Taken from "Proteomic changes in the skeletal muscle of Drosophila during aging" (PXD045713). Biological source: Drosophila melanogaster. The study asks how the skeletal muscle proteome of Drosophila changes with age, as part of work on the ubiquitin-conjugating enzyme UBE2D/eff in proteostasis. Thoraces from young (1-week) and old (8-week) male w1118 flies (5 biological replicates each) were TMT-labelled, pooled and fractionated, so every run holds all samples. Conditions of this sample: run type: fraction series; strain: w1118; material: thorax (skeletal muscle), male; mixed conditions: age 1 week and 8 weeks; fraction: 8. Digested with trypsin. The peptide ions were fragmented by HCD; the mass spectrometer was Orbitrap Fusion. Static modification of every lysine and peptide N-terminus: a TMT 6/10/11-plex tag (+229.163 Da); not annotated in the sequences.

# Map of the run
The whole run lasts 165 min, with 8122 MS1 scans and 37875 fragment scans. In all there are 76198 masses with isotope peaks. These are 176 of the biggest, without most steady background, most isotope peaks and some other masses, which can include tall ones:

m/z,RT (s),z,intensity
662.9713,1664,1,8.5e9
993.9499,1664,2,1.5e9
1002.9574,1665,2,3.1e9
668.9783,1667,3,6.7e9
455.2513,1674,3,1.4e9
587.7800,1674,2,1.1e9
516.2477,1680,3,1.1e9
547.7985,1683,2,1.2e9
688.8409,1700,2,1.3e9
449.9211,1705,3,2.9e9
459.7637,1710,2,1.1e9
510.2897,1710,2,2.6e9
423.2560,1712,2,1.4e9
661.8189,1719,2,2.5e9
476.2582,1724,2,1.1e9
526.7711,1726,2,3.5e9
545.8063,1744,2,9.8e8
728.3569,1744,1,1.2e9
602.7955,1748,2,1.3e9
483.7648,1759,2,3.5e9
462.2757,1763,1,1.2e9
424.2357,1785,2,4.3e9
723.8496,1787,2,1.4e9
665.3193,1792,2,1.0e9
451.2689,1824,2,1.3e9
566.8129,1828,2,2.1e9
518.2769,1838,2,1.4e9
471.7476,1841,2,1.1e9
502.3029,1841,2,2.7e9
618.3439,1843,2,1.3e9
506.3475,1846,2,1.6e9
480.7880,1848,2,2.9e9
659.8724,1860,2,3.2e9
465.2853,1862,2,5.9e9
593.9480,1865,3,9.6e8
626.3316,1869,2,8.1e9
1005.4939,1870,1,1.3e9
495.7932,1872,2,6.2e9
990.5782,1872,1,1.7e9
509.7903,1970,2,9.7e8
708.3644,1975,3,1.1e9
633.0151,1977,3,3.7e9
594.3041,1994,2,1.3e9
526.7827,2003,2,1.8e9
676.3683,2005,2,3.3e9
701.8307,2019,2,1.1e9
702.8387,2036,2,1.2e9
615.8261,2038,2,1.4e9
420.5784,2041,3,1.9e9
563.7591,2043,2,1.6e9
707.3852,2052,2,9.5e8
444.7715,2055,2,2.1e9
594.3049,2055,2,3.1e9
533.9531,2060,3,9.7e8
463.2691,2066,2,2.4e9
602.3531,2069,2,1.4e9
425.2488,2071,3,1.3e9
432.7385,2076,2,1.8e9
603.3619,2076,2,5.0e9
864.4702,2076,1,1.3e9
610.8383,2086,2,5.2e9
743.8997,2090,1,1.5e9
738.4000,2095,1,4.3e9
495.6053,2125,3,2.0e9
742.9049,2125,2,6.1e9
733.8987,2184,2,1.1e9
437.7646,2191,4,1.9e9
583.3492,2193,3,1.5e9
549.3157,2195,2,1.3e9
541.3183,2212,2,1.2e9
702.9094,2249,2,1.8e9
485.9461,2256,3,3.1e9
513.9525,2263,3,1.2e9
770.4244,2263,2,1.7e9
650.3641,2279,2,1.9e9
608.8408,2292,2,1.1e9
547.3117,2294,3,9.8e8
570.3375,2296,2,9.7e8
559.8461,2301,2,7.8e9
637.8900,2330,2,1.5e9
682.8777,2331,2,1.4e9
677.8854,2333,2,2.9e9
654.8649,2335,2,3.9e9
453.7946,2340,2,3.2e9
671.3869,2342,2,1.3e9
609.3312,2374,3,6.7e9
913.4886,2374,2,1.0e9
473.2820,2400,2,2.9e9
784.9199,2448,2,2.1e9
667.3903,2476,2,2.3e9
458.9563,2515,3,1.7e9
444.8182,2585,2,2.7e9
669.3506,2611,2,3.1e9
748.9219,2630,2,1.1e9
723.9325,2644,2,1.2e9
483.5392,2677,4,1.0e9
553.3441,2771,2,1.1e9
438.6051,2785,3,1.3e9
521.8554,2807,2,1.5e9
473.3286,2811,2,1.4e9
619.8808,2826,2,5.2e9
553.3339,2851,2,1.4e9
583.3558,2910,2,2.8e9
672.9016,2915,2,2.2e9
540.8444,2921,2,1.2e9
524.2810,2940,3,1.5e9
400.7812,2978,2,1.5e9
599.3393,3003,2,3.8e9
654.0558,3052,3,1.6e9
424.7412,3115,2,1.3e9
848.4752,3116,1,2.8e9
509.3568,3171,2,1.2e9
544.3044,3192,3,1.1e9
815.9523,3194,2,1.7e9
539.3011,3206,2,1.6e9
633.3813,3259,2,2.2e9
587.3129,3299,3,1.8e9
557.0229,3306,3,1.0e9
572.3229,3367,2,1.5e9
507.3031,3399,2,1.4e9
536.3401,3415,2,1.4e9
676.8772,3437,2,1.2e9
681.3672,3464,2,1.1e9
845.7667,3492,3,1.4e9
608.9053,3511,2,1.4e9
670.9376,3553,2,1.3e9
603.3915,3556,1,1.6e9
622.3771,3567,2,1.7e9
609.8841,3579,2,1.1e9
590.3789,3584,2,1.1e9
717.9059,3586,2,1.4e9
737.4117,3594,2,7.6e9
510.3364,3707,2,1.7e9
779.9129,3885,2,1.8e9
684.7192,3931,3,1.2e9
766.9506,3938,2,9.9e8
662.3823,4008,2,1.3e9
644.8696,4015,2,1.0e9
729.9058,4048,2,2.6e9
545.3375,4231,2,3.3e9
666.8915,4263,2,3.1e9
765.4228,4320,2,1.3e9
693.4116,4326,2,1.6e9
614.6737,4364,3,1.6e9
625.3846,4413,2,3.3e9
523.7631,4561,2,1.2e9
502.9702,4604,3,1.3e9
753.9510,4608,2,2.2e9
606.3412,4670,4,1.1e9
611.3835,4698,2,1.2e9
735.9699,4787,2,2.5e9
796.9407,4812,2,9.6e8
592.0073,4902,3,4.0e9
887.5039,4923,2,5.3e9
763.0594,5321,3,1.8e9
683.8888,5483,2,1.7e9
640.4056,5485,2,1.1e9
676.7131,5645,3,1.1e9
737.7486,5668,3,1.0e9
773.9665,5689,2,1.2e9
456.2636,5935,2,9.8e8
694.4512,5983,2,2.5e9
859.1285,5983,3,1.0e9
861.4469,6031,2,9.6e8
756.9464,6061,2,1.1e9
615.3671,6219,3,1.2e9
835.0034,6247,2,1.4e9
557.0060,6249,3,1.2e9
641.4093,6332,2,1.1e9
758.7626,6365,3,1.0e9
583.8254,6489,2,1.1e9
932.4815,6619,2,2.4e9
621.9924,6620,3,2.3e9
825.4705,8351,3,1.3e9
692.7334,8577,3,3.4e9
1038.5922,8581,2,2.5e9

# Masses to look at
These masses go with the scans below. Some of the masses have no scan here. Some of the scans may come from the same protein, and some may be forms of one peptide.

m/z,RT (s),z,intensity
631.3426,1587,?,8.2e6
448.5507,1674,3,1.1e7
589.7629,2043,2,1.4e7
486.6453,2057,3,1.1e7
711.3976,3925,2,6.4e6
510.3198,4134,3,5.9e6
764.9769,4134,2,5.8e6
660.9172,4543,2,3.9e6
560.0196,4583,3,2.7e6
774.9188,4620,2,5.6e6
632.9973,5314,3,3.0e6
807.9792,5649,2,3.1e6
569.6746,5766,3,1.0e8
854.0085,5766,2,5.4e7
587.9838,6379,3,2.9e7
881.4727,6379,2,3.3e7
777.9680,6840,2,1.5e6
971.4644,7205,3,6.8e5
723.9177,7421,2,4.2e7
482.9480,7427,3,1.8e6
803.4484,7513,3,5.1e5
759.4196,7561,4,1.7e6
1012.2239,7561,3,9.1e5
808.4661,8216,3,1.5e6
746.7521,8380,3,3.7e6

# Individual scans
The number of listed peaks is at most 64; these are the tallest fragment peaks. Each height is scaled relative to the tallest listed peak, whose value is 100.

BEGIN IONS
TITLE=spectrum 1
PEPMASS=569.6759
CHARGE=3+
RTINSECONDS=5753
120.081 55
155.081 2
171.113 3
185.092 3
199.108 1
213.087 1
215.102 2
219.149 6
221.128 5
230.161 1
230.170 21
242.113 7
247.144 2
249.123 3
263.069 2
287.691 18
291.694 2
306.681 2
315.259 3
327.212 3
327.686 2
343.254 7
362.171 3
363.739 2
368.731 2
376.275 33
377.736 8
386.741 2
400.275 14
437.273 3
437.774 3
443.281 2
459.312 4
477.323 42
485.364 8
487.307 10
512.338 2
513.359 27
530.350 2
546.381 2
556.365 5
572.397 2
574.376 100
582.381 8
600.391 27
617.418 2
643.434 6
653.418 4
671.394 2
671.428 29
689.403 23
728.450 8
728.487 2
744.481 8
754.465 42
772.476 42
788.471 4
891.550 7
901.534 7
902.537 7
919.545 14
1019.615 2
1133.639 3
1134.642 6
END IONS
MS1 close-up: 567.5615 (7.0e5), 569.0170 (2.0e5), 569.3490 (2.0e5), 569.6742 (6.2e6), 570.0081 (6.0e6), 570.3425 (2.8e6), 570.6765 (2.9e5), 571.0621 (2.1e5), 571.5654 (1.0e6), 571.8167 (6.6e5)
Peak identities: 120.081: Imm-F | 171.113: internal GI | 185.092: internal DP-CO | 199.108: internal PT | 213.087: internal DP | 215.102: internal VD | 219.149: internal FV-CO | 221.128: internal TF-CO | 230.161: y2-H2O++ | 230.170: cleaved tag | 247.144: internal FV | 249.123: internal TF | 287.691: y3++ | 315.259: a1 | 343.254: b1 | 362.171: internal FVD | 376.275: y1 | 400.275: b2 | 459.312: y2-H2O | 477.323: y2 | 485.364: a3 | 513.359: b3 | 556.365: y3-H2O | 572.397: a4 | 574.376: y3 | 582.381: b4-H2O | 600.391: b4 | 643.434: a5 | 653.418: b5-H2O | 671.394: y4-H2O | 671.428: b5 | 689.403: y4 | 744.481: a6 | 754.465: b6-H2O | 772.476: b6 | 788.471: y5 | 891.550: a7 | 901.534: b7-H2O | 902.537: b7-H2O iso1 | 919.545: b7 | 1133.639: b9
Potential peptides:
- LGISATFVDPTK, very high, 99%
Protein: cystathionine gamma-lyase (Cth, O97121)

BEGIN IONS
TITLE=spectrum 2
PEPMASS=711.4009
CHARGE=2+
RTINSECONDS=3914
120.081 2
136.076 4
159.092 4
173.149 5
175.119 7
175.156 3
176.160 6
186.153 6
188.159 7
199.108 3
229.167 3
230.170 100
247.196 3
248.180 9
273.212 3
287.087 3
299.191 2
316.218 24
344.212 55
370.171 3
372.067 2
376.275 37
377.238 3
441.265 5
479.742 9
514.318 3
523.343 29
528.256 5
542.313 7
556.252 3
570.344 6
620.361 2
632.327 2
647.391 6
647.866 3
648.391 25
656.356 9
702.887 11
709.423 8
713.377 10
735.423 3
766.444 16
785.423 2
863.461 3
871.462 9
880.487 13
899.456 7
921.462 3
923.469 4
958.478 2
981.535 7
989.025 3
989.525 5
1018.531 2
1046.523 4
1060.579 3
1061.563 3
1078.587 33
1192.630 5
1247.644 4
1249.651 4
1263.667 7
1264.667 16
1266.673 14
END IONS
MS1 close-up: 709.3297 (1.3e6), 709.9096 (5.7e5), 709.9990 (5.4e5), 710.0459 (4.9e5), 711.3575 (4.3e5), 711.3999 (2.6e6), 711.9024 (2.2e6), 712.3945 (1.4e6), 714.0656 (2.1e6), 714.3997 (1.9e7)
Peak identities: 120.081: Imm-F | 159.092: Imm-W | 199.108: internal PT | 230.170: cleaved tag | 316.218: a1 | 344.212: b1 | 370.171: internal PTNG | 376.275: y1 | 441.265: b2 | 514.318: a3 | 523.343: y2 | 542.313: b3 | 556.252: internal PTNGW | 656.356: b4 | 702.887: precursor-NH3++ | 709.423: y3 | 713.377: b5 | 766.444: y4 | 863.461: y5-NH3 | 871.462: a6 | 880.487: y5 | 899.456: b6 | 981.535: y6 | 1018.531: a7 | 1046.523: b7 | 1060.579: y7-H2O | 1061.563: y7-NH3 | 1078.587: y7
Potential peptides:
- NPTNGWFK, very high, 99%
Protein: Protein kinase C, brain isozyme (Pkc53E, P05130)

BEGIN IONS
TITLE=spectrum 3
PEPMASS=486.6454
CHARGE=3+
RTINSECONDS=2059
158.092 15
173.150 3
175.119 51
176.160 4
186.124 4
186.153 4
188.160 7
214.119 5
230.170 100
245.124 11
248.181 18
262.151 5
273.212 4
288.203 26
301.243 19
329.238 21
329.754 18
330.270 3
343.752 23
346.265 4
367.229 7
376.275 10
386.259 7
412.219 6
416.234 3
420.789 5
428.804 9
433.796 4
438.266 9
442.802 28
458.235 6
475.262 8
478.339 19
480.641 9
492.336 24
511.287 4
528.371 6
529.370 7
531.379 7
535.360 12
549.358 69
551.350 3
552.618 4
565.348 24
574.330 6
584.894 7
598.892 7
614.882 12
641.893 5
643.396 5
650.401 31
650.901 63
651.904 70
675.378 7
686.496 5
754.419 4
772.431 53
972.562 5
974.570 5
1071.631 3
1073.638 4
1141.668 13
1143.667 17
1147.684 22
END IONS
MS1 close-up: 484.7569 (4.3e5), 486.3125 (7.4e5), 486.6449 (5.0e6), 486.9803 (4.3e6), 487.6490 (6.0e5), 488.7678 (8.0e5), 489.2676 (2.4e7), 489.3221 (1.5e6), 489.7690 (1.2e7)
Peak identities: 158.092: y1-NH3 | 175.119: y1 | 186.124: internal VN-CO | 214.119: internal VN | 230.170: cleaved tag | 245.124: y2-NH3 | 262.151: y2 | 301.243: a1 | 329.238: b1 | 343.752: b2++ | 412.219: internal PTVN | 433.796: b4-H2O++ | 442.802: b4++ | 458.235: y4-NH3 | 475.262: y4 | 480.641: precursor-H2O+++ | 492.336: b5++ | 511.287: internal PTVNV | 549.358: b6++ | 565.348: y8++ | 574.330: y5 | 598.892: b7++ | 675.378: y6 | 686.496: b2 | 754.419: y7-H2O | 772.431: y7
Potential peptides:
- VKPTVNVSR, very high, 99%
Protein: Calcium-activated potassium channel slowpoke (slo, Q03720)

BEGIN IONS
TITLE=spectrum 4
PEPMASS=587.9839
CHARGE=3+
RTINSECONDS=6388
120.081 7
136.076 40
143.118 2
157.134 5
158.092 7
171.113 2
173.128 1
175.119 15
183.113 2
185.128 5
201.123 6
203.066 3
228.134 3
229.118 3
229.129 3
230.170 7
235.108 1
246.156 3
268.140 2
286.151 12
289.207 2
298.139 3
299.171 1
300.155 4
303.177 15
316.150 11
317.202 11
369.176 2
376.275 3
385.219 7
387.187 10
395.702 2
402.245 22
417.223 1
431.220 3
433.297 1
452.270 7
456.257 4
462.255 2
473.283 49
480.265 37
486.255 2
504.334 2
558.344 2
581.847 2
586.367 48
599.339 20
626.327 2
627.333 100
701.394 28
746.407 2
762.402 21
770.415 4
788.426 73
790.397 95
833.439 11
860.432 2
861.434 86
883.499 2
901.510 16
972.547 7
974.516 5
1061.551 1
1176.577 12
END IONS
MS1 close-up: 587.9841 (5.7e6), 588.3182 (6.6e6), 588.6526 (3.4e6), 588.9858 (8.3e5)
Peak identities: 120.081: Imm-F | 136.076: Imm-Y | 143.118: internal AV-CO | 157.134: internal AI-CO | 158.092: y1-NH3 | 171.113: internal AV | 173.128: internal IS-CO | 175.119: y1 | 183.113: internal IS-H2O | 185.128: internal AI | 201.123: internal IS | 203.066: internal SD | 228.134: internal AVG | 229.118: internal DI | 229.129: y2-NH3 | 230.170: cleaved tag | 235.108: internal YA | 246.156: y2 | 286.151: y3-NH3 | 289.207: a1 | 298.139: internal ISD-H2O | 299.171: internal AVGA | 300.155: internal DIA | 303.177: y3 | 316.150: internal ISD | 317.202: b1 | 385.219: y4-NH3 | 387.187: internal AISD | 402.245: y4 | 452.270: a2 | 456.257: y5-NH3 | 462.255: b2-H2O | 473.283: y5 | 480.265: b2 | 586.367: y6 | 599.339: a3 | 627.333: b3 | 701.394: y7 | 762.402: a4 | 770.415: y8-H2O | 788.426: y8 | 790.397: b4 | 833.439: a5 | 861.434: b5 | 883.499: y9-H2O | 901.510: y9 | 972.547: y10 | 974.516: b6 | 1061.551: b7 | 1176.577: b8
Potential peptides:
- SYFYAISDIAVGAR, very high, 99%
Protein: Laminin subunit gamma-1 (LanB2, P15215)

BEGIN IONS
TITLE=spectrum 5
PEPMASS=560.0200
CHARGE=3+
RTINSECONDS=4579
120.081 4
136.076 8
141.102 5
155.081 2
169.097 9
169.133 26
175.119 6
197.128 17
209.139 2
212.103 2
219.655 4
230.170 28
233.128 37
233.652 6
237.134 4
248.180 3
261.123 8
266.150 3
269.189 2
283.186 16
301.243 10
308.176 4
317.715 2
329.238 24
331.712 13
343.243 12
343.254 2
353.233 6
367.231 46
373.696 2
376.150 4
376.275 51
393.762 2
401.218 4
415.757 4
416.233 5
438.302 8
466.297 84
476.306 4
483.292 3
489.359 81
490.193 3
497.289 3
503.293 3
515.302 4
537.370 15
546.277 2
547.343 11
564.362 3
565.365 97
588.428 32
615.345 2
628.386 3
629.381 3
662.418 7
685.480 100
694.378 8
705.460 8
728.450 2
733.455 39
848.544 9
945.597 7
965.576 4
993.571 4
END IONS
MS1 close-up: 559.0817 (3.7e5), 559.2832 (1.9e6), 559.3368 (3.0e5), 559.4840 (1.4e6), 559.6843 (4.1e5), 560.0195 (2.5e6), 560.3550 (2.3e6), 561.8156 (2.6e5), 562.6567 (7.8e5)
Peak identities: 136.076: Imm-Y | 141.102: internal PA-CO | 169.097: internal PA | 169.133: internal VP-CO | 197.128: internal VP | 209.139: internal HV-CO | 230.170: cleaved tag | 233.128: internal PY-CO | 233.652: b2++ | 237.134: internal HV | 261.123: internal PY | 266.150: internal PAP | 283.186: b3++ | 301.243: a1 | 329.238: b1 | 331.712: b4++ | 343.243: y4++ | 367.231: b5++ | 376.275: y1 | 415.757: b6++ | 438.302: a2 | 466.297: b2 | 489.359: y2 | 497.289: b7++ | 537.370: a3 | 565.365: b3 | 588.428: y3 | 662.418: b4 | 685.480: y4 | 705.460: a5 | 733.455: b5 | 848.544: y5 | 945.597: y6 | 965.576: a7 | 993.571: b7
Potential peptides:
- VHVPAPYPVIK, very high, 99%
Protein: RH73259p (Vajk1, Q9V3G8)

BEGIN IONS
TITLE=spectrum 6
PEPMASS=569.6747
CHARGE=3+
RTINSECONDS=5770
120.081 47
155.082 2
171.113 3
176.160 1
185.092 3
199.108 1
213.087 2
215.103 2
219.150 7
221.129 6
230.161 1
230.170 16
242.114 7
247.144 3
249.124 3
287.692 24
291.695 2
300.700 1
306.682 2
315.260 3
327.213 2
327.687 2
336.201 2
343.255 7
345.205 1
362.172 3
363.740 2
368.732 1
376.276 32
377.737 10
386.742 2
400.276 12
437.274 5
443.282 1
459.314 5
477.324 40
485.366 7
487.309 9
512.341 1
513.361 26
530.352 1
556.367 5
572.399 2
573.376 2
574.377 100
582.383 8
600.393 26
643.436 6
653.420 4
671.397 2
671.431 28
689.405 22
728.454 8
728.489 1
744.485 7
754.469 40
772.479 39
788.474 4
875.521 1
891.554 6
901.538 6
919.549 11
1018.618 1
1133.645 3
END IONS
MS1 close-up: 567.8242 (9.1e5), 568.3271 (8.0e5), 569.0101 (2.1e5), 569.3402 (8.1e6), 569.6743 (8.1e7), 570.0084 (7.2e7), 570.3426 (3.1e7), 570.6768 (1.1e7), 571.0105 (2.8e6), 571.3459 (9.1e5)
The same precursor as scan 1 and at about the same time. Shared peaks include that scan's b7, b9, y1, y2, y3, y3++, y4 and y5.
Peak identities: 120.081: Imm-F | 171.113: internal GI | 185.092: internal DP-CO | 199.108: internal PT | 213.087: internal DP | 215.103: internal VD | 219.150: internal FV-CO | 221.129: internal TF-CO | 230.161: y2-H2O++ | 230.170: cleaved tag | 247.144: internal FV | 249.124: internal TF | 287.692: y3++ | 315.260: a1 | 336.201: y4-H2O++ | 343.255: b1 | 345.205: y4++ | 362.172: internal FVD | 376.276: y1 | 400.276: b2 | 459.314: y2-H2O | 477.324: y2 | 485.366: a3 | 513.361: b3 | 556.367: y3-H2O | 572.399: a4 | 574.377: y3 | 582.383: b4-H2O | 600.393: b4 | 643.436: a5 | 653.420: b5-H2O | 671.397: y4-H2O | 671.431: b5 | 689.405: y4 | 744.485: a6 | 754.469: b6-H2O | 772.479: b6 | 788.474: y5 | 891.554: a7 | 901.538: b7-H2O | 919.549: b7 | 1018.618: b8 | 1133.645: b9
Potential peptides:
- LGISATFVDPTK, very high, 99%
Protein: cystathionine gamma-lyase (Cth, O97121)

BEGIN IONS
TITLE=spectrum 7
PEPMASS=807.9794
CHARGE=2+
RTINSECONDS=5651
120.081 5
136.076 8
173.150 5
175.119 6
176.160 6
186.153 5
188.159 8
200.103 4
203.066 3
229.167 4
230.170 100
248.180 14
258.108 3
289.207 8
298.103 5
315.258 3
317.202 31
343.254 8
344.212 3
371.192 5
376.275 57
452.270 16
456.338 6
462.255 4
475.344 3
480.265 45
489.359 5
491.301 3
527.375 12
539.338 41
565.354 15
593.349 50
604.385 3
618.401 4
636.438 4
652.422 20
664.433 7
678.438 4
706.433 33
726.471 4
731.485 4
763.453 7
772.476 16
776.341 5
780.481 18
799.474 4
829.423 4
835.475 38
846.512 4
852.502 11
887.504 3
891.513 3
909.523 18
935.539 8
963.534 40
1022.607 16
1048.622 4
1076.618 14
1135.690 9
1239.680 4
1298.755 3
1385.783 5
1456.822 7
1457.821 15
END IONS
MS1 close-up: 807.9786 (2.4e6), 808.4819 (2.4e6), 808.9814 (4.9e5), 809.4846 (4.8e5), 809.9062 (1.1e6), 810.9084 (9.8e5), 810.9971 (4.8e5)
Peak identities: 136.076: Imm-Y | 230.170: cleaved tag | 258.108: internal EQ | 289.207: a1 | 317.202: b1 | 371.192: internal LEQ | 376.275: y1 | 452.270: a2 | 462.255: b2-H2O | 480.265: b2 | 539.338: y2 | 565.354: a3 | 593.349: b3 | 652.422: y3 | 678.438: a4 | 706.433: b4 | 763.453: y4-NH3 | 780.481: y4 | 835.475: b5 | 891.513: y5-H2O | 909.523: y5 | 935.539: a6 | 963.534: b6 | 1022.607: y6 | 1048.622: a7 | 1076.618: b7 | 1135.690: y7 | 1239.680: b8 | 1298.755: y8
Potential peptides:
- SYLLEQIYK, very high, 99%
Protein: Vacuolar protein sorting-associated protein 52 homolog (Vps52, Q86NL4)

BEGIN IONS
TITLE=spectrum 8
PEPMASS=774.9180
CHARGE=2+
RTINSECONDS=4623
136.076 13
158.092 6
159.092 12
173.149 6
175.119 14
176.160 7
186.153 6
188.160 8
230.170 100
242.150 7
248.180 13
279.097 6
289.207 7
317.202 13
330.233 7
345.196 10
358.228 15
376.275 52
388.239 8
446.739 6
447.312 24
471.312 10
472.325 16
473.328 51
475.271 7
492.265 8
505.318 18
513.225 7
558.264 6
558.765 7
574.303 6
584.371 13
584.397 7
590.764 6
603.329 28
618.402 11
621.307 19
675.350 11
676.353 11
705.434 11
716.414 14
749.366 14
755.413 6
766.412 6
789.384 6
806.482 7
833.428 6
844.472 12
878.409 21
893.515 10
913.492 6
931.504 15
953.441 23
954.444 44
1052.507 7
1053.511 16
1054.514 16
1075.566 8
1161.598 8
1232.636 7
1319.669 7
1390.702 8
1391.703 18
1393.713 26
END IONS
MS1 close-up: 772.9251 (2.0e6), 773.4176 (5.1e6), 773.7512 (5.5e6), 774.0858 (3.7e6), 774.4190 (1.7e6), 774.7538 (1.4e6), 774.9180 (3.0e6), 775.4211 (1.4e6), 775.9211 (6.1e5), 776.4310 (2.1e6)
Peak identities: 158.092: y1-NH3 | 159.092: Imm-W | 175.119: y1 | 230.170: cleaved tag | 289.207: a1 | 317.202: b1 | 388.239: b2 | 475.271: b3 | 603.329: b4 | 716.414: b5 | 766.412: precursor-NH3++ | 833.428: y7 | 844.472: b6 | 913.492: b7-H2O | 931.504: b7 | 1161.598: y10 | 1232.636: y11
Potential peptides:
- SASQIQSWLSGR, very high, 99%
Protein: Uncharacterized protein, isoform C (Dmel\CG1208, A8JQU1)
Likely also present: SEAGTYDVIQAEIQHAK [z=3] - 376.275: y1 | 447.312: y2 | 574.303: b4 | 584.371: y3 | 675.350: b5 | 953.441: b7 | 1052.507: b8

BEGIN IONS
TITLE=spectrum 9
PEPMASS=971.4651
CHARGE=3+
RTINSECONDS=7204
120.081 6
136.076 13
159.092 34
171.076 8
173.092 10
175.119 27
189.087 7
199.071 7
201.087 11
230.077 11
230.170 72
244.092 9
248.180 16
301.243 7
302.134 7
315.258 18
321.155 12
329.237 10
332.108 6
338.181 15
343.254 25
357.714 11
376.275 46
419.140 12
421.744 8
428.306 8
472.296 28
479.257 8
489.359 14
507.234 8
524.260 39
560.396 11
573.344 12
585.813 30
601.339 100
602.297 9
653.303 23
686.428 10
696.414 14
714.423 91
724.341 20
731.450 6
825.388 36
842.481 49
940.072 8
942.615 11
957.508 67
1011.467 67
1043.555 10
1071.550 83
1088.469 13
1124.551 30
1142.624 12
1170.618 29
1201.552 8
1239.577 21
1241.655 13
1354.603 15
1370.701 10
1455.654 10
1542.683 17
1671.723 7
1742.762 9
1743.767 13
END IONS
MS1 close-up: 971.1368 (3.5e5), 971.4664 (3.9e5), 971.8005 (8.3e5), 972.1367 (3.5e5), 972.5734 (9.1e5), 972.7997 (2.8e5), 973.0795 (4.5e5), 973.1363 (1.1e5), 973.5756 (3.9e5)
Peak identities: 136.076: Imm-Y | 159.092: Imm-W | 171.076: internal ST-H2O | 173.092: internal TA | 175.119: y1 | 189.087: internal ST | 201.087: internal AE | 230.077: internal DN | 230.170: cleaved tag | 244.092: internal QD | 302.134: internal TAE | 315.258: a1 | 321.155: y2-NH3 | 332.108: internal TDD | 338.181: y2 | 343.254: b1 | 419.140: internal STDD | 472.296: b2 | 507.234: y3-NH3 | 524.260: y3 | 573.344: a3 | 601.339: b3 | 653.303: y4 | 686.428: a4 | 696.414: b4-H2O | 714.423: b4 | 724.341: y5 | 825.388: y6 | 842.481: b5 | 957.508: b6 | 1011.467: y7 | 1043.555: a7 | 1071.550: b7 | 1124.551: y8 | 1142.624: a8 | 1170.618: b8 | 1239.577: y9 | 1241.655: b9 | 1354.603: y10 | 1370.701: b10 | 1455.654: y11 | 1542.683: y12 | 1671.723: y13 | 1742.762: y14 | 1743.767: y14 iso1
Potential peptides:
- IEELQDNVAESTDDIWTAEWYR, very high, 99%
Protein: RE34633p (Mco1, Q8SYT6)

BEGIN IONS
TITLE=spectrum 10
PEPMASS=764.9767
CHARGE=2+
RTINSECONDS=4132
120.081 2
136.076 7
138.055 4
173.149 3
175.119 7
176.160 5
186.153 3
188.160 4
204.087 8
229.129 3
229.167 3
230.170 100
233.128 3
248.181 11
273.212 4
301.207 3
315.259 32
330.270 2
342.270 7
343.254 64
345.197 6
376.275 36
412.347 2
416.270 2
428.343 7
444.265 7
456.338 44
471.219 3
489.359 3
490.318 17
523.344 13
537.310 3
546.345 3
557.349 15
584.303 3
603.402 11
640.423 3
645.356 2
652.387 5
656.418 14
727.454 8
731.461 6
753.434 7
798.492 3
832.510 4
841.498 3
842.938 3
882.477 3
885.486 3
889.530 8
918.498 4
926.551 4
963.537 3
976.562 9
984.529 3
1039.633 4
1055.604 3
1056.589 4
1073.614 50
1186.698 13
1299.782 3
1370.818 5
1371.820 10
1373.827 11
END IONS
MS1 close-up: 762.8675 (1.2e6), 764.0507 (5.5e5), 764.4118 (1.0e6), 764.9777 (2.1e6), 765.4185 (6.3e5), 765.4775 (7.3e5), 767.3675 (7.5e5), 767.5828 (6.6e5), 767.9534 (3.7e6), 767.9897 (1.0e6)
Peak identities: 230.170: cleaved tag | 315.259: a1 | 343.254: b1 | 376.275: y1 | 428.343: a2 | 456.338: b2 | 471.219: internal PSGTQ | 490.318: y2 | 537.310: y8++ | 584.303: internal PSGTQL | 603.402: y3 | 640.423: b4 | 731.461: y4 | 798.492: b6 | 832.510: y5 | 889.530: y6 | 926.551: b7 | 976.562: y7 | 1039.633: b8 | 1055.604: y8-H2O | 1056.589: y8-NH3 | 1073.614: y8 | 1186.698: y9
Potential peptides:
- ILPSGTQLNK, very high, 99%
Protein: Trans-1,2-dihydrobenzene-1,2-diol dehydrogenase (BVRA, M9PE54)

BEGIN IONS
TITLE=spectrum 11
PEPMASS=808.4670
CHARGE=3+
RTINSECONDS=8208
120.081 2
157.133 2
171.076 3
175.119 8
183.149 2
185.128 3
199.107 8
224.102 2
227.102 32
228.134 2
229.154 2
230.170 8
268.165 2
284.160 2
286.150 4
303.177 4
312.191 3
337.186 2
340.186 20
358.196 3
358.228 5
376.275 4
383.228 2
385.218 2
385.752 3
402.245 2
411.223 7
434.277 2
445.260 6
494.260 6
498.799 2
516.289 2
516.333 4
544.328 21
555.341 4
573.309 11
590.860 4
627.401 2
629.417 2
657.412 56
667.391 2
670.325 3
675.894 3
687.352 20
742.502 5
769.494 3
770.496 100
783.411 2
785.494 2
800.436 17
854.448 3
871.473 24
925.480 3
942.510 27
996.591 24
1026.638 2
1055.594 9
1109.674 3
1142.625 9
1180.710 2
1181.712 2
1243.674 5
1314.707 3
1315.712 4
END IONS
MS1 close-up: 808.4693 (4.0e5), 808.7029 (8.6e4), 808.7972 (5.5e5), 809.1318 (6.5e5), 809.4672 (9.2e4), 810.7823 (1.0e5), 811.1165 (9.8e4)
Peak identities: 157.133: internal LA-CO | 175.119: y1 | 185.128: internal LA | 199.107: internal PE-CO | 227.102: internal PE | 228.134: internal LN | 230.170: cleaved tag | 286.150: y2-NH3 | 303.177: y2 | 340.186: internal IPE | 358.228: b1 | 385.218: y3-NH3 | 402.245: y3 | 411.223: internal PELA | 445.260: b2 | 516.289: y4 | 516.333: a3 | 544.328: b3 | 573.309: y5 | 629.417: a4 | 657.412: b4 | 670.325: y6-NH3 | 687.352: y6 | 742.502: a5 | 770.496: b5 | 783.411: y7-NH3 | 800.436: y7 | 854.448: y8-NH3 | 871.473: y8 | 925.480: y9-NH3 | 942.510: y9 | 996.591: b7 | 1055.594: y10 | 1109.674: b8 | 1142.625: y11 | 1180.710: b9 | 1181.712: b9 iso1 | 1243.674: y12 | 1314.707: y13 | 1315.712: y13 iso1
Potential peptides:
- QSVLIPELATSLAALNGNVQR, very high, 99%
Protein: LP02352p (Dmel\CG18596, Q9VD22)

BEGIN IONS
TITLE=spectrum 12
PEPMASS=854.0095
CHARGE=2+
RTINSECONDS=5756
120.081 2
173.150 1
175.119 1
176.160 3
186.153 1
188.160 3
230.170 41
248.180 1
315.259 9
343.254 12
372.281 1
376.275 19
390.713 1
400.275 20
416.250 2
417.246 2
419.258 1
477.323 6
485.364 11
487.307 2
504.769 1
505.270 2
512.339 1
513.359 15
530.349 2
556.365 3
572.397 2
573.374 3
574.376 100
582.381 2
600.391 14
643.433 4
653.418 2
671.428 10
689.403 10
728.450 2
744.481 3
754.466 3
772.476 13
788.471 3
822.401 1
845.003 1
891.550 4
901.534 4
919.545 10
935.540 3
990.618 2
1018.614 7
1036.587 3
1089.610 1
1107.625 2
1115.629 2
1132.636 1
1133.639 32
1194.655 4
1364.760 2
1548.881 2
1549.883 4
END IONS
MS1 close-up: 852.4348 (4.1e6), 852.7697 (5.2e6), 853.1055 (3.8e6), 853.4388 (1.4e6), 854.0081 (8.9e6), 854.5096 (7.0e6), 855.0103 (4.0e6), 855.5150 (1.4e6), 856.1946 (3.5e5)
Same neutral mass as scan 1, in a different charge state and at about the same time. Recurring here: that scan's b6, b7, b9, y1, y2, y3, y4 and y5.
Peak identities: 120.081: Imm-F | 230.170: cleaved tag | 315.259: a1 | 343.254: b1 | 372.281: a2 | 376.275: y1 | 400.275: b2 | 477.323: y2 | 485.364: a3 | 513.359: b3 | 556.365: y3-H2O | 572.397: a4 | 574.376: y3 | 582.381: b4-H2O | 600.391: b4 | 643.433: a5 | 653.418: b5-H2O | 671.428: b5 | 689.403: y4 | 744.481: a6 | 754.466: b6-H2O | 772.476: b6 | 788.471: y5 | 845.003: precursor-H2O++ | 891.550: a7 | 901.534: b7-H2O | 919.545: b7 | 935.540: y6 | 990.618: a8 | 1018.614: b8 | 1036.587: y7 | 1089.610: y8-H2O | 1107.625: y8 | 1115.629: b9-H2O | 1133.639: b9 | 1194.655: y9 | 1364.760: y11
Potential peptides:
- LGISATFVDPTK, very high, 99%
Protein: cystathionine gamma-lyase (Cth, O97121)

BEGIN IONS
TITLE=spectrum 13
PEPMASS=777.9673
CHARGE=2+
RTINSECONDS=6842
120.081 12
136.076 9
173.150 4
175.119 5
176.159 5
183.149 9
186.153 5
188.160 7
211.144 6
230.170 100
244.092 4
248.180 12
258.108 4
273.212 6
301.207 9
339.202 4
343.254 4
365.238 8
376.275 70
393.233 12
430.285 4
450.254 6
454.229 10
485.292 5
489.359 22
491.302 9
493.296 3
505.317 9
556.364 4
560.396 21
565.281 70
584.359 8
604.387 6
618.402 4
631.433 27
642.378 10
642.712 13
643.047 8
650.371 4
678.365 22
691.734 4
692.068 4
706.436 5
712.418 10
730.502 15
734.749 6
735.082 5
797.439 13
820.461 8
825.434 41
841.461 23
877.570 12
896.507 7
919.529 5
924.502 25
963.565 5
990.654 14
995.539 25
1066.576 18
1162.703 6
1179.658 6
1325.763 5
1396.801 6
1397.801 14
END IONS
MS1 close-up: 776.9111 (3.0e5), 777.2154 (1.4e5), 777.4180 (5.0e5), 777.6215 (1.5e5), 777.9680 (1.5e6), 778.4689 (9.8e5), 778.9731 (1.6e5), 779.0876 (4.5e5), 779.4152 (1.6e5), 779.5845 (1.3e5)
Peak identities: 120.081: Imm-F | 136.076: Imm-Y | 230.170: cleaved tag | 365.238: a1 | 376.275: y1 | 393.233: b1 | 450.254: b2 | 489.359: y2 | 560.396: y3 | 565.281: b3 | 631.433: y4 | 650.371: a4 | 678.365: b4 | 730.502: y5 | 797.439: a5 | 825.434: b5 | 877.570: y6 | 896.507: a6 | 924.502: b6 | 990.654: y7 | 995.539: b7 | 1066.576: b8 | 1162.703: y9 | 1179.658: b9
Potential peptides:
- YGDLFVAALK, very high, 99%
Protein: Calcium-activated potassium channel slowpoke (slo, Q03720)

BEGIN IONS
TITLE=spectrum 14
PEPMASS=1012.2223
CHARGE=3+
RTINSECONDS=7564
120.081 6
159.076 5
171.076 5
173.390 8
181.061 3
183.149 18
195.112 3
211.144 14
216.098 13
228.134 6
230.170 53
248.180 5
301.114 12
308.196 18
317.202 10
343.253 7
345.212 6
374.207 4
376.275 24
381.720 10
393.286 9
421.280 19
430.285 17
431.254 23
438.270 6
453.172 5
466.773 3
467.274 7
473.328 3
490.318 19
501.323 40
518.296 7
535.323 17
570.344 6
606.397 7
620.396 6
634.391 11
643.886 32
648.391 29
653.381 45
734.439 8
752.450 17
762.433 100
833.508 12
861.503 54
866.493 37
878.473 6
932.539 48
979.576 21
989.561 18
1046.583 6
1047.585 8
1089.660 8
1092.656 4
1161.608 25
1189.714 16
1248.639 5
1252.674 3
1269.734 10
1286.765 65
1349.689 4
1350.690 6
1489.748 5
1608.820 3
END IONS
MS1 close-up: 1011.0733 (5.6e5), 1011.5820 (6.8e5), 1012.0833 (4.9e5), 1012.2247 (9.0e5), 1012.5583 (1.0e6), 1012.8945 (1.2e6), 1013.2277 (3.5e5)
Peak identities: 120.081: Imm-F | 159.076: internal AS | 183.149: internal LP-CO | 195.112: internal PP | 211.144: internal LP | 216.098: internal SQ | 228.134: internal IN | 230.170: cleaved tag | 301.114: internal AGGD | 308.196: internal LPP | 317.202: b1 | 376.275: y1 | 421.280: internal LPPI | 430.285: b2 | 438.270: internal PIIN | 473.328: a3 | 490.318: y2 | 501.323: b3 | 535.323: internal PPIIN | 620.396: a4 | 634.391: internal PPIINV | 643.886: y9++ | 648.391: b4 | 653.381: y3 | 734.439: y4-H2O | 752.450: y4 | 762.433: b5 | 833.508: a6 | 861.503: b6 | 866.493: y5 | 932.539: b7 | 979.576: y6 | 989.561: b8 | 1046.583: b9 | 1092.656: y7 | 1161.608: b10 | 1189.714: y8 | 1248.639: b11 | 1269.734: y9-NH3 | 1286.765: y9 | 1349.689: b12 | 1350.690: b12 iso1 | 1489.748: b14-H2O
Potential peptides:
- SLAFNVAGGDSTASQLPPIINVYNK, very high, 99%
Protein: RE67480p (CG5116, Q8SYD1)

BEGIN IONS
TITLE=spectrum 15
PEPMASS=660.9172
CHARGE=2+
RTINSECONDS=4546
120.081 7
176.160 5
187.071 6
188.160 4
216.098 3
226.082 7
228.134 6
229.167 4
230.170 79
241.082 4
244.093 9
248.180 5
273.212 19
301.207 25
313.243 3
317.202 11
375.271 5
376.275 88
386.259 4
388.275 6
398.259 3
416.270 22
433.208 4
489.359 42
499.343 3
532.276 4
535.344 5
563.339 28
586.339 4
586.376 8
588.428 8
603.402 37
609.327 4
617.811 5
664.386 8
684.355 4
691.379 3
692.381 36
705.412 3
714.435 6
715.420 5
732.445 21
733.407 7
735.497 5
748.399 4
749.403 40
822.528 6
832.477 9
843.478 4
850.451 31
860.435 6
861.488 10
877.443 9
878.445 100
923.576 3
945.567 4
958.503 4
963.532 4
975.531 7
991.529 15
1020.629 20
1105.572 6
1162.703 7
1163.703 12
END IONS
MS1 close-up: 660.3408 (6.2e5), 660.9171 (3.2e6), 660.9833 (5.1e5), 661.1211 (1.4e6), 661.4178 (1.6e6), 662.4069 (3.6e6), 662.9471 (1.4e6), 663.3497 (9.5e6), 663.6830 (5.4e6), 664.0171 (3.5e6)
Peak identities: 120.081: Imm-F | 230.170: cleaved tag | 273.212: a1 | 301.207: b1 | 376.275: y1 | 398.259: b2 | 433.208: internal PTSF | 489.359: y2 | 532.276: internal PTSFV | 586.339: b4 | 588.428: y3 | 705.412: a5 | 733.407: b5 | 735.497: y4 | 822.528: y5 | 832.477: b6 | 923.576: y6 | 945.567: b7 | 1020.629: y7
Potential peptides:
- APTSFVIK, very high, 99%
Protein: LP02352p (Dmel\CG18596, Q9VD22)

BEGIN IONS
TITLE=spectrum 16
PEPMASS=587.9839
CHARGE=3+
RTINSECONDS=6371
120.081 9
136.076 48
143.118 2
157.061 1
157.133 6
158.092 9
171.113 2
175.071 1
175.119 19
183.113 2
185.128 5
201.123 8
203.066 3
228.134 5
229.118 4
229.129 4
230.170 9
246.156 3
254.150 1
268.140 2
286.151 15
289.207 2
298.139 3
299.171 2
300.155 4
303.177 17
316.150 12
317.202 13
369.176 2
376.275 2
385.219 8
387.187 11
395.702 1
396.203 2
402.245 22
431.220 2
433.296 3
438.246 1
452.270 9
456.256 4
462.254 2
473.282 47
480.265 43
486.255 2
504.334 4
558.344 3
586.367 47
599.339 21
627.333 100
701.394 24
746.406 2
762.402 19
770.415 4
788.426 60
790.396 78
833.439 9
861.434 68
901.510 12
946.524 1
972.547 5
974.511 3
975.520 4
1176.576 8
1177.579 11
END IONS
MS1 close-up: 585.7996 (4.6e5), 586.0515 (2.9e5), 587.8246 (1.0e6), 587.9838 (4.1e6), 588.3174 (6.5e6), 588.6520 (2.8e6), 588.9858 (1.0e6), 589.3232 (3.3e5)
The same precursor as scan 4 and at about the same time. Shared peaks include that scan's y3, y4, y5, y6, y7, y8, y9 and y10.
Peak identities: 120.081: Imm-F | 136.076: Imm-Y | 143.118: internal AV-CO | 157.133: internal AI-CO | 158.092: y1-NH3 | 171.113: internal AV | 175.071: internal SD-CO | 175.119: y1 | 183.113: internal IS-H2O | 185.128: internal AI | 201.123: internal IS | 203.066: internal SD | 228.134: internal AVG | 229.118: internal DI | 229.129: y2-NH3 | 230.170: cleaved tag | 246.156: y2 | 286.151: y3-NH3 | 289.207: a1 | 298.139: internal ISD-H2O | 299.171: internal AVGA | 300.155: internal DIA | 303.177: y3 | 316.150: internal ISD | 317.202: b1 | 385.219: y4-NH3 | 387.187: internal AISD | 402.245: y4 | 452.270: a2 | 456.256: y5-NH3 | 462.254: b2-H2O | 473.282: y5 | 480.265: b2 | 586.367: y6 | 599.339: a3 | 627.333: b3 | 701.394: y7 | 762.402: a4 | 770.415: y8-H2O | 788.426: y8 | 790.396: b4 | 833.439: a5 | 861.434: b5 | 901.510: y9 | 946.524: a6 | 972.547: y10 | 974.511: b6 | 1176.576: b8 | 1177.579: b8 iso1
Potential peptides:
- SYFYAISDIAVGAR, very high, 99%
Protein: Laminin subunit gamma-1 (LanB2, P15215)

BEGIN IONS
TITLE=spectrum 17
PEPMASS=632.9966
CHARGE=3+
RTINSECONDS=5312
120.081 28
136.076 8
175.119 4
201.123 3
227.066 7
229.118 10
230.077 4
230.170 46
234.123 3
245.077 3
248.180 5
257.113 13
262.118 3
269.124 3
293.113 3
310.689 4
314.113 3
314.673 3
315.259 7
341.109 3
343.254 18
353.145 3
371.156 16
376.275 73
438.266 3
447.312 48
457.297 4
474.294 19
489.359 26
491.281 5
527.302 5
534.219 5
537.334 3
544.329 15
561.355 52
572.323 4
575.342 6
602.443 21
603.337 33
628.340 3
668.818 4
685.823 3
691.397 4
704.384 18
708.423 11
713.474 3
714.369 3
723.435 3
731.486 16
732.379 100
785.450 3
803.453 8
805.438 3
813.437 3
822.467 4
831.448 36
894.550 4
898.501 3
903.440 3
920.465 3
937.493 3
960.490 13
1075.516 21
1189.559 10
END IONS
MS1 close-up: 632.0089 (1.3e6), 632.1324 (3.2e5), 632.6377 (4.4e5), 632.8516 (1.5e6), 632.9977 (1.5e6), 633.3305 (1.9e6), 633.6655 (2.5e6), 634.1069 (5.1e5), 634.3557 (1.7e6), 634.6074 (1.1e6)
Peak identities: 120.081: Imm-F | 201.123: internal EV-CO | 227.066: internal ED-H2O | 229.118: internal EV | 230.077: internal DN | 230.170: cleaved tag | 234.123: internal NF-CO | 245.077: internal ED | 262.118: internal NF | 315.259: a1 | 343.254: b1 | 376.275: y1 | 447.312: y2 | 474.294: b2 | 544.329: y3-NH3 | 561.355: y3 | 575.342: a3 | 603.337: b3 | 691.397: y4-NH3 | 704.384: a4 | 708.423: y4 | 714.369: b4-H2O | 732.379: b4 | 803.453: a5 | 805.438: y5-NH3 | 813.437: b5-H2O | 822.467: y5 | 831.448: b5 | 920.465: y6-NH3 | 937.493: y6 | 960.490: b6 | 1075.516: b7 | 1189.559: b8
Potential peptides:
- IMEEVEDNFNAK, very high, 99%
Protein: Large ribosomal subunit protein mL55 (mRpL55, Q9VE04)

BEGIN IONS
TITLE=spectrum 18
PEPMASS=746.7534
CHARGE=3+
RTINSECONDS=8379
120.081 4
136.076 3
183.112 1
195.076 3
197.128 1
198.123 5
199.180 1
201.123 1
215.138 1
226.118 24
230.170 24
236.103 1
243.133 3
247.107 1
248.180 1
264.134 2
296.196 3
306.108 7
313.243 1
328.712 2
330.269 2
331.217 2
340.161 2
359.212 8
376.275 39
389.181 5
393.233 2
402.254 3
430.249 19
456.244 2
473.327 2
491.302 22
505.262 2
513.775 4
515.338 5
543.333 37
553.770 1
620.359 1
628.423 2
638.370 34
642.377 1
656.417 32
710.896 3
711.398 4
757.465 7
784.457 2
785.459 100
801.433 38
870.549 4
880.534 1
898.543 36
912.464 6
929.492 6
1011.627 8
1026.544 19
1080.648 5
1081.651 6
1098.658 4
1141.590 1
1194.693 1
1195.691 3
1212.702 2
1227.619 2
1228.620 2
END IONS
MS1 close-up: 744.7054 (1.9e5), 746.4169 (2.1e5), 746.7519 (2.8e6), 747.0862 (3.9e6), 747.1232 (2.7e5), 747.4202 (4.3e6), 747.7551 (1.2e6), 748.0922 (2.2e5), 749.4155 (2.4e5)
Peak identities: 120.081: Imm-F | 136.076: Imm-Y | 183.112: internal LS-H2O | 198.123: internal PQ-CO | 201.123: internal LS | 215.138: internal LE-CO | 226.118: internal PQ | 230.170: cleaved tag | 243.133: internal LE | 331.217: a1 | 340.161: internal NPQ | 359.212: b1 | 376.275: y1 | 389.181: internal PQY | 402.254: a2 | 430.249: b2 | 456.244: y5-H2O++ | 491.302: y2 | 505.262: y6-NH3++ | 513.775: y6++ | 515.338: a3 | 543.333: b3 | 620.359: y3-H2O | 628.423: a4 | 638.370: y3 | 656.417: b4 | 757.465: a5 | 785.459: b5 | 801.433: y4 | 870.549: a6 | 880.534: b6-H2O | 898.543: b6 | 912.464: y5-NH3 | 929.492: y5 | 1011.627: b7 | 1026.544: y6 | 1080.648: b8-H2O | 1081.651: b8-H2O iso1 | 1098.658: b8 | 1194.693: b9-H2O | 1212.702: b9 | 1227.619: y8 | 1228.620: y8 iso1
Potential peptides:
- EAILEILSNPQYFDK, very high, 99%
Protein: UDP-glycosyltransferase family 37 member A2 (Ugt37A2, Q9VG30)

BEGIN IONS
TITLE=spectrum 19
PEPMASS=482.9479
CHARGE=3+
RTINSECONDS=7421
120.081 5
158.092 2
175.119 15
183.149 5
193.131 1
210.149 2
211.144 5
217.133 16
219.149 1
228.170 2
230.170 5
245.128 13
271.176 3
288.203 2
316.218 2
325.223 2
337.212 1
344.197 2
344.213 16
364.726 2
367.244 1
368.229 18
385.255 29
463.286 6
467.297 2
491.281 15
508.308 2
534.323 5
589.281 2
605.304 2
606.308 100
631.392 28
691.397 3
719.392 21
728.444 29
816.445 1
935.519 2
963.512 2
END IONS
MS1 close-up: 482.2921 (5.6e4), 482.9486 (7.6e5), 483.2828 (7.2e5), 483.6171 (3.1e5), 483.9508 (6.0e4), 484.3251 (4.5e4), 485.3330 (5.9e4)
Peak identities: 120.081: Imm-F | 158.092: y1-NH3 | 175.119: y1 | 183.149: internal LP-CO | 193.131: y3++ | 211.144: internal LP | 217.133: internal PF-CO | 230.170: cleaved tag | 245.128: internal PF | 271.176: y2-NH3 | 288.203: y2 | 316.218: a1 | 344.197: internal PFV | 344.213: b1 | 364.726: y6++ | 367.244: y3-H2O | 368.229: y3-NH3 | 385.255: y3 | 463.286: a2 | 467.297: y4-NH3 | 491.281: b2 | 589.281: b3-NH3 | 606.308: b3 | 631.392: y5 | 691.397: a4 | 719.392: b4 | 728.444: y6 | 816.445: b5 | 935.519: a6 | 963.512: b6
Potential peptides:
- NFDLPFVPLR, very high, 99%
Protein: Methionine aminopeptidase 2 (und, O61540)

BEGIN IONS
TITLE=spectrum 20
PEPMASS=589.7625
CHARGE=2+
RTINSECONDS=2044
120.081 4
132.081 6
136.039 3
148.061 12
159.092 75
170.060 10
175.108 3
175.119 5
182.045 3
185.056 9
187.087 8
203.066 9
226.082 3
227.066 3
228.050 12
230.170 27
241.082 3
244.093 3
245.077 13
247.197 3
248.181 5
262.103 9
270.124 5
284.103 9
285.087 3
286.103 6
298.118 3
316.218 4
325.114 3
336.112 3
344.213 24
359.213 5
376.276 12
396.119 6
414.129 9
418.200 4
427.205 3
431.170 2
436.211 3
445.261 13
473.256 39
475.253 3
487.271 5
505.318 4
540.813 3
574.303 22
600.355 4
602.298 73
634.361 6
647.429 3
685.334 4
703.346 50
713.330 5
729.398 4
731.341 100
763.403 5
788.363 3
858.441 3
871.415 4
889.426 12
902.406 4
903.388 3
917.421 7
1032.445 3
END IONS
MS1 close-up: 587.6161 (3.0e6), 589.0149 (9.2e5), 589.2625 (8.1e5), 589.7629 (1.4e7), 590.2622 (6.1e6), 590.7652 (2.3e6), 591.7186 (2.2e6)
Peak identities: 148.061: y1 | 159.092: Imm-W | 230.170: cleaved tag | 244.093: y2-H2O | 245.077: y2-NH3 | 262.103: y2 | 316.218: a1 | 344.213: b1 | 445.261: a2 | 473.256: b2 | 574.303: a3 | 602.298: b3 | 703.346: a4 | 713.330: b4-H2O | 731.341: b4 | 889.426: a5 | 917.421: b5
Potential peptides:
- NEEEWNE, moderate, 80%
- another sequence or form, very low, 20%
Protein: GEO04055p1 (Dmel\CG15012, Q9VZE2), if the peptide is right

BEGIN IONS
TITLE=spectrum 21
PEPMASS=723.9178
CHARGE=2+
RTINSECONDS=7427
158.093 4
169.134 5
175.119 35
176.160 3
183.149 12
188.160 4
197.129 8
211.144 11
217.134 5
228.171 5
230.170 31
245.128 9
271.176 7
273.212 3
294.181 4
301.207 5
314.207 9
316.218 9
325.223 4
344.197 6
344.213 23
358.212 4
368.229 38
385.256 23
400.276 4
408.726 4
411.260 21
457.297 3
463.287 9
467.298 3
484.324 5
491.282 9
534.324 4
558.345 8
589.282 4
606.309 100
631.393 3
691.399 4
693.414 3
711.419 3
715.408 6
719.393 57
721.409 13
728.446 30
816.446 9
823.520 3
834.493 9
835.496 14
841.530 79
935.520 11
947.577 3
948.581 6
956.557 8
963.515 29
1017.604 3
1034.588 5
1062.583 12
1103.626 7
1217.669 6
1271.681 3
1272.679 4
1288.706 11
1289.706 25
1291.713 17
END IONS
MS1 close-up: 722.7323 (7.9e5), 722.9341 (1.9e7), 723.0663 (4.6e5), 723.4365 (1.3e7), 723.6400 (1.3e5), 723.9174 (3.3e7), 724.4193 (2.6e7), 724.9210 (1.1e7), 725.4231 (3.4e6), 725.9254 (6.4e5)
The same neutral mass as scan 19, at another charge and at about the same time. The peaks in common include scan 19's b3, b4, b5, b6, y1, y3, y5 and y6.
Peak identities: 158.093: y1-NH3 | 169.134: internal VP-CO | 175.119: y1 | 183.149: internal LP-CO | 197.129: internal VP | 211.144: internal LP | 217.134: internal PF-CO | 230.170: cleaved tag | 245.128: internal PF | 271.176: y2-NH3 | 316.218: a1 | 344.197: internal PFV | 344.213: b1 | 358.212: internal LPF | 368.229: y3-NH3 | 385.256: y3 | 463.287: a2 | 467.298: y4-NH3 | 484.324: y4 | 491.282: b2 | 589.282: b3-NH3 | 606.309: b3 | 631.393: y5 | 691.399: a4 | 711.419: y6-NH3 | 715.408: precursor-NH3++ | 719.393: b4 | 728.446: y6 | 816.446: b5 | 841.530: y7 | 935.520: a6 | 956.557: y8 | 963.515: b6 | 1034.588: a7 | 1062.583: b7 | 1103.626: y9
Potential peptides:
- NFDLPFVPLR, very high, 99%
Protein: Methionine aminopeptidase 2 (und, O61540)

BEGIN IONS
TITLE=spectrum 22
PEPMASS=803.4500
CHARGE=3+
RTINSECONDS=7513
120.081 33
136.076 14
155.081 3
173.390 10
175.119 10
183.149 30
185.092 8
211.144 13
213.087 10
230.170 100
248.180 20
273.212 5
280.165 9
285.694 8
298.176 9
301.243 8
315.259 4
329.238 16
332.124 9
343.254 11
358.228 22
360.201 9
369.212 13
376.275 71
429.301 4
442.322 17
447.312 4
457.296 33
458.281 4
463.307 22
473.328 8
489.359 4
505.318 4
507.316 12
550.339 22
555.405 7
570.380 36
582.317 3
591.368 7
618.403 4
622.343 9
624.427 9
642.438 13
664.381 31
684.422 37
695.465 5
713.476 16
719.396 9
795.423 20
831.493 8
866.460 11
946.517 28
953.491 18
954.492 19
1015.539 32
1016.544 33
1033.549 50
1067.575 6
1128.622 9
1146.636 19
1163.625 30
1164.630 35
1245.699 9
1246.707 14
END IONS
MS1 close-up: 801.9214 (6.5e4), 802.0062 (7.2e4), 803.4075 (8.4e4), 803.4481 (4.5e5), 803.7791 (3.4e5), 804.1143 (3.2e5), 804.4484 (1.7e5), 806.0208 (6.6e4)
Peak identities: 120.081: Imm-F | 183.149: internal PI-CO | 211.144: internal PI | 230.170: cleaved tag | 280.165: internal PIS-H2O | 298.176: internal PIS | 358.228: b1 | 369.212: internal PISA | 376.275: y1 | 429.301: a2 | 457.296: b2 | 463.307: y2 | 550.339: y3 | 570.380: b3 | 582.317: y9++ | 664.381: y4 | 684.422: b4 | 795.423: y5 | 831.493: b5 | 866.460: y6 | 946.517: b6 | 953.491: y7 | 954.492: y7 iso1 | 1015.539: b7-H2O | 1016.544: b7-H2O iso1 | 1033.549: b7 | 1128.622: b8-H2O | 1146.636: b8 | 1163.625: y9 | 1164.630: y9 iso1 | 1245.699: b9 | 1246.707: b9 iso1
Potential peptides:
- QVLNFDSIVPISAMNSSK, very high, 99%
Protein: GTP-binding protein 10 homolog (CG10628, Q9I7M2)

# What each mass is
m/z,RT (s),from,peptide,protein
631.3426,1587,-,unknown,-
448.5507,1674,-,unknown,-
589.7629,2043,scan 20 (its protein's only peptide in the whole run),NEEEWNE (uncertain),"GEO04055p1 (Q9VZE2), if the peptide is right (rests on one peptide)"
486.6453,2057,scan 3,VKPTVNVSR,slo
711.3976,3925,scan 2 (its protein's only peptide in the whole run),NPTNGWFK,Pkc53E (rests on one peptide)
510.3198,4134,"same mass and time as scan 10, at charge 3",ILPSGTQLNK,BVRA
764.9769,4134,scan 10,ILPSGTQLNK,BVRA
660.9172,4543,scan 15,APTSFVIK,LP02352p (Q9VD22)
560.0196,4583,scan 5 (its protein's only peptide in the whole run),VHVPAPYPVIK,Vajk1 (rests on one peptide)
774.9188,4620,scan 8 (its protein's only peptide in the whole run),SASQIQSWLSGR,"Uncharacterized protein, isoform C (A8JQU1) (rests on one peptide)"
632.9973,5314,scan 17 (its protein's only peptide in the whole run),IMEEVEDNFNAK,mRpL55 (rests on one peptide)
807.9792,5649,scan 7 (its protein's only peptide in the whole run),SYLLEQIYK,Vps52 (rests on one peptide)
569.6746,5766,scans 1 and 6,LGISATFVDPTK,Cth
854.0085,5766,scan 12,LGISATFVDPTK,Cth
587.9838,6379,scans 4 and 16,SYFYAISDIAVGAR,LanB2
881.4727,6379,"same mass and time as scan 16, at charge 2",SYFYAISDIAVGAR,LanB2
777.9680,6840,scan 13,YGDLFVAALK,slo
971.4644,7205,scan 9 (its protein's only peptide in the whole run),IEELQDNVAESTDDIWTAEWYR,Mco1 (rests on one peptide)
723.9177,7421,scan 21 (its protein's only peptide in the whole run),NFDLPFVPLR,und (rests on one peptide)
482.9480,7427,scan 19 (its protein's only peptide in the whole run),NFDLPFVPLR,und (rests on one peptide)
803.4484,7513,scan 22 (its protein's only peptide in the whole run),QVLNFDSIVPISAMNSSK,CG10628 (rests on one peptide)
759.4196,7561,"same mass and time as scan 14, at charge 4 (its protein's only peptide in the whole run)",SLAFNVAGGDSTASQLPPIINVYNK,RE67480p (Q8SYD1) (rests on one peptide)
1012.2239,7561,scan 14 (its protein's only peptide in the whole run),SLAFNVAGGDSTASQLPPIINVYNK,RE67480p (Q8SYD1) (rests on one peptide)
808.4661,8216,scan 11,QSVLIPELATSLAALNGNVQR,LP02352p (Q9VD22)
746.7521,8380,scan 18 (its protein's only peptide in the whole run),EAILEILSNPQYFDK,Ugt37A2 (rests on one peptide)

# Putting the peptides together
- Scans 3 and 13: 2 peptides of Calcium-activated potassium channel slowpoke (slo, Q03720). These scans cover residues 738-746 and 1104-1113 of its 1200 residues.
- Scans 11 and 15: 2 peptides of LP02352p (Dmel\CG18596, Q9VD22). These scans cover residues 649-656 and 940-960 of its 1136 residues.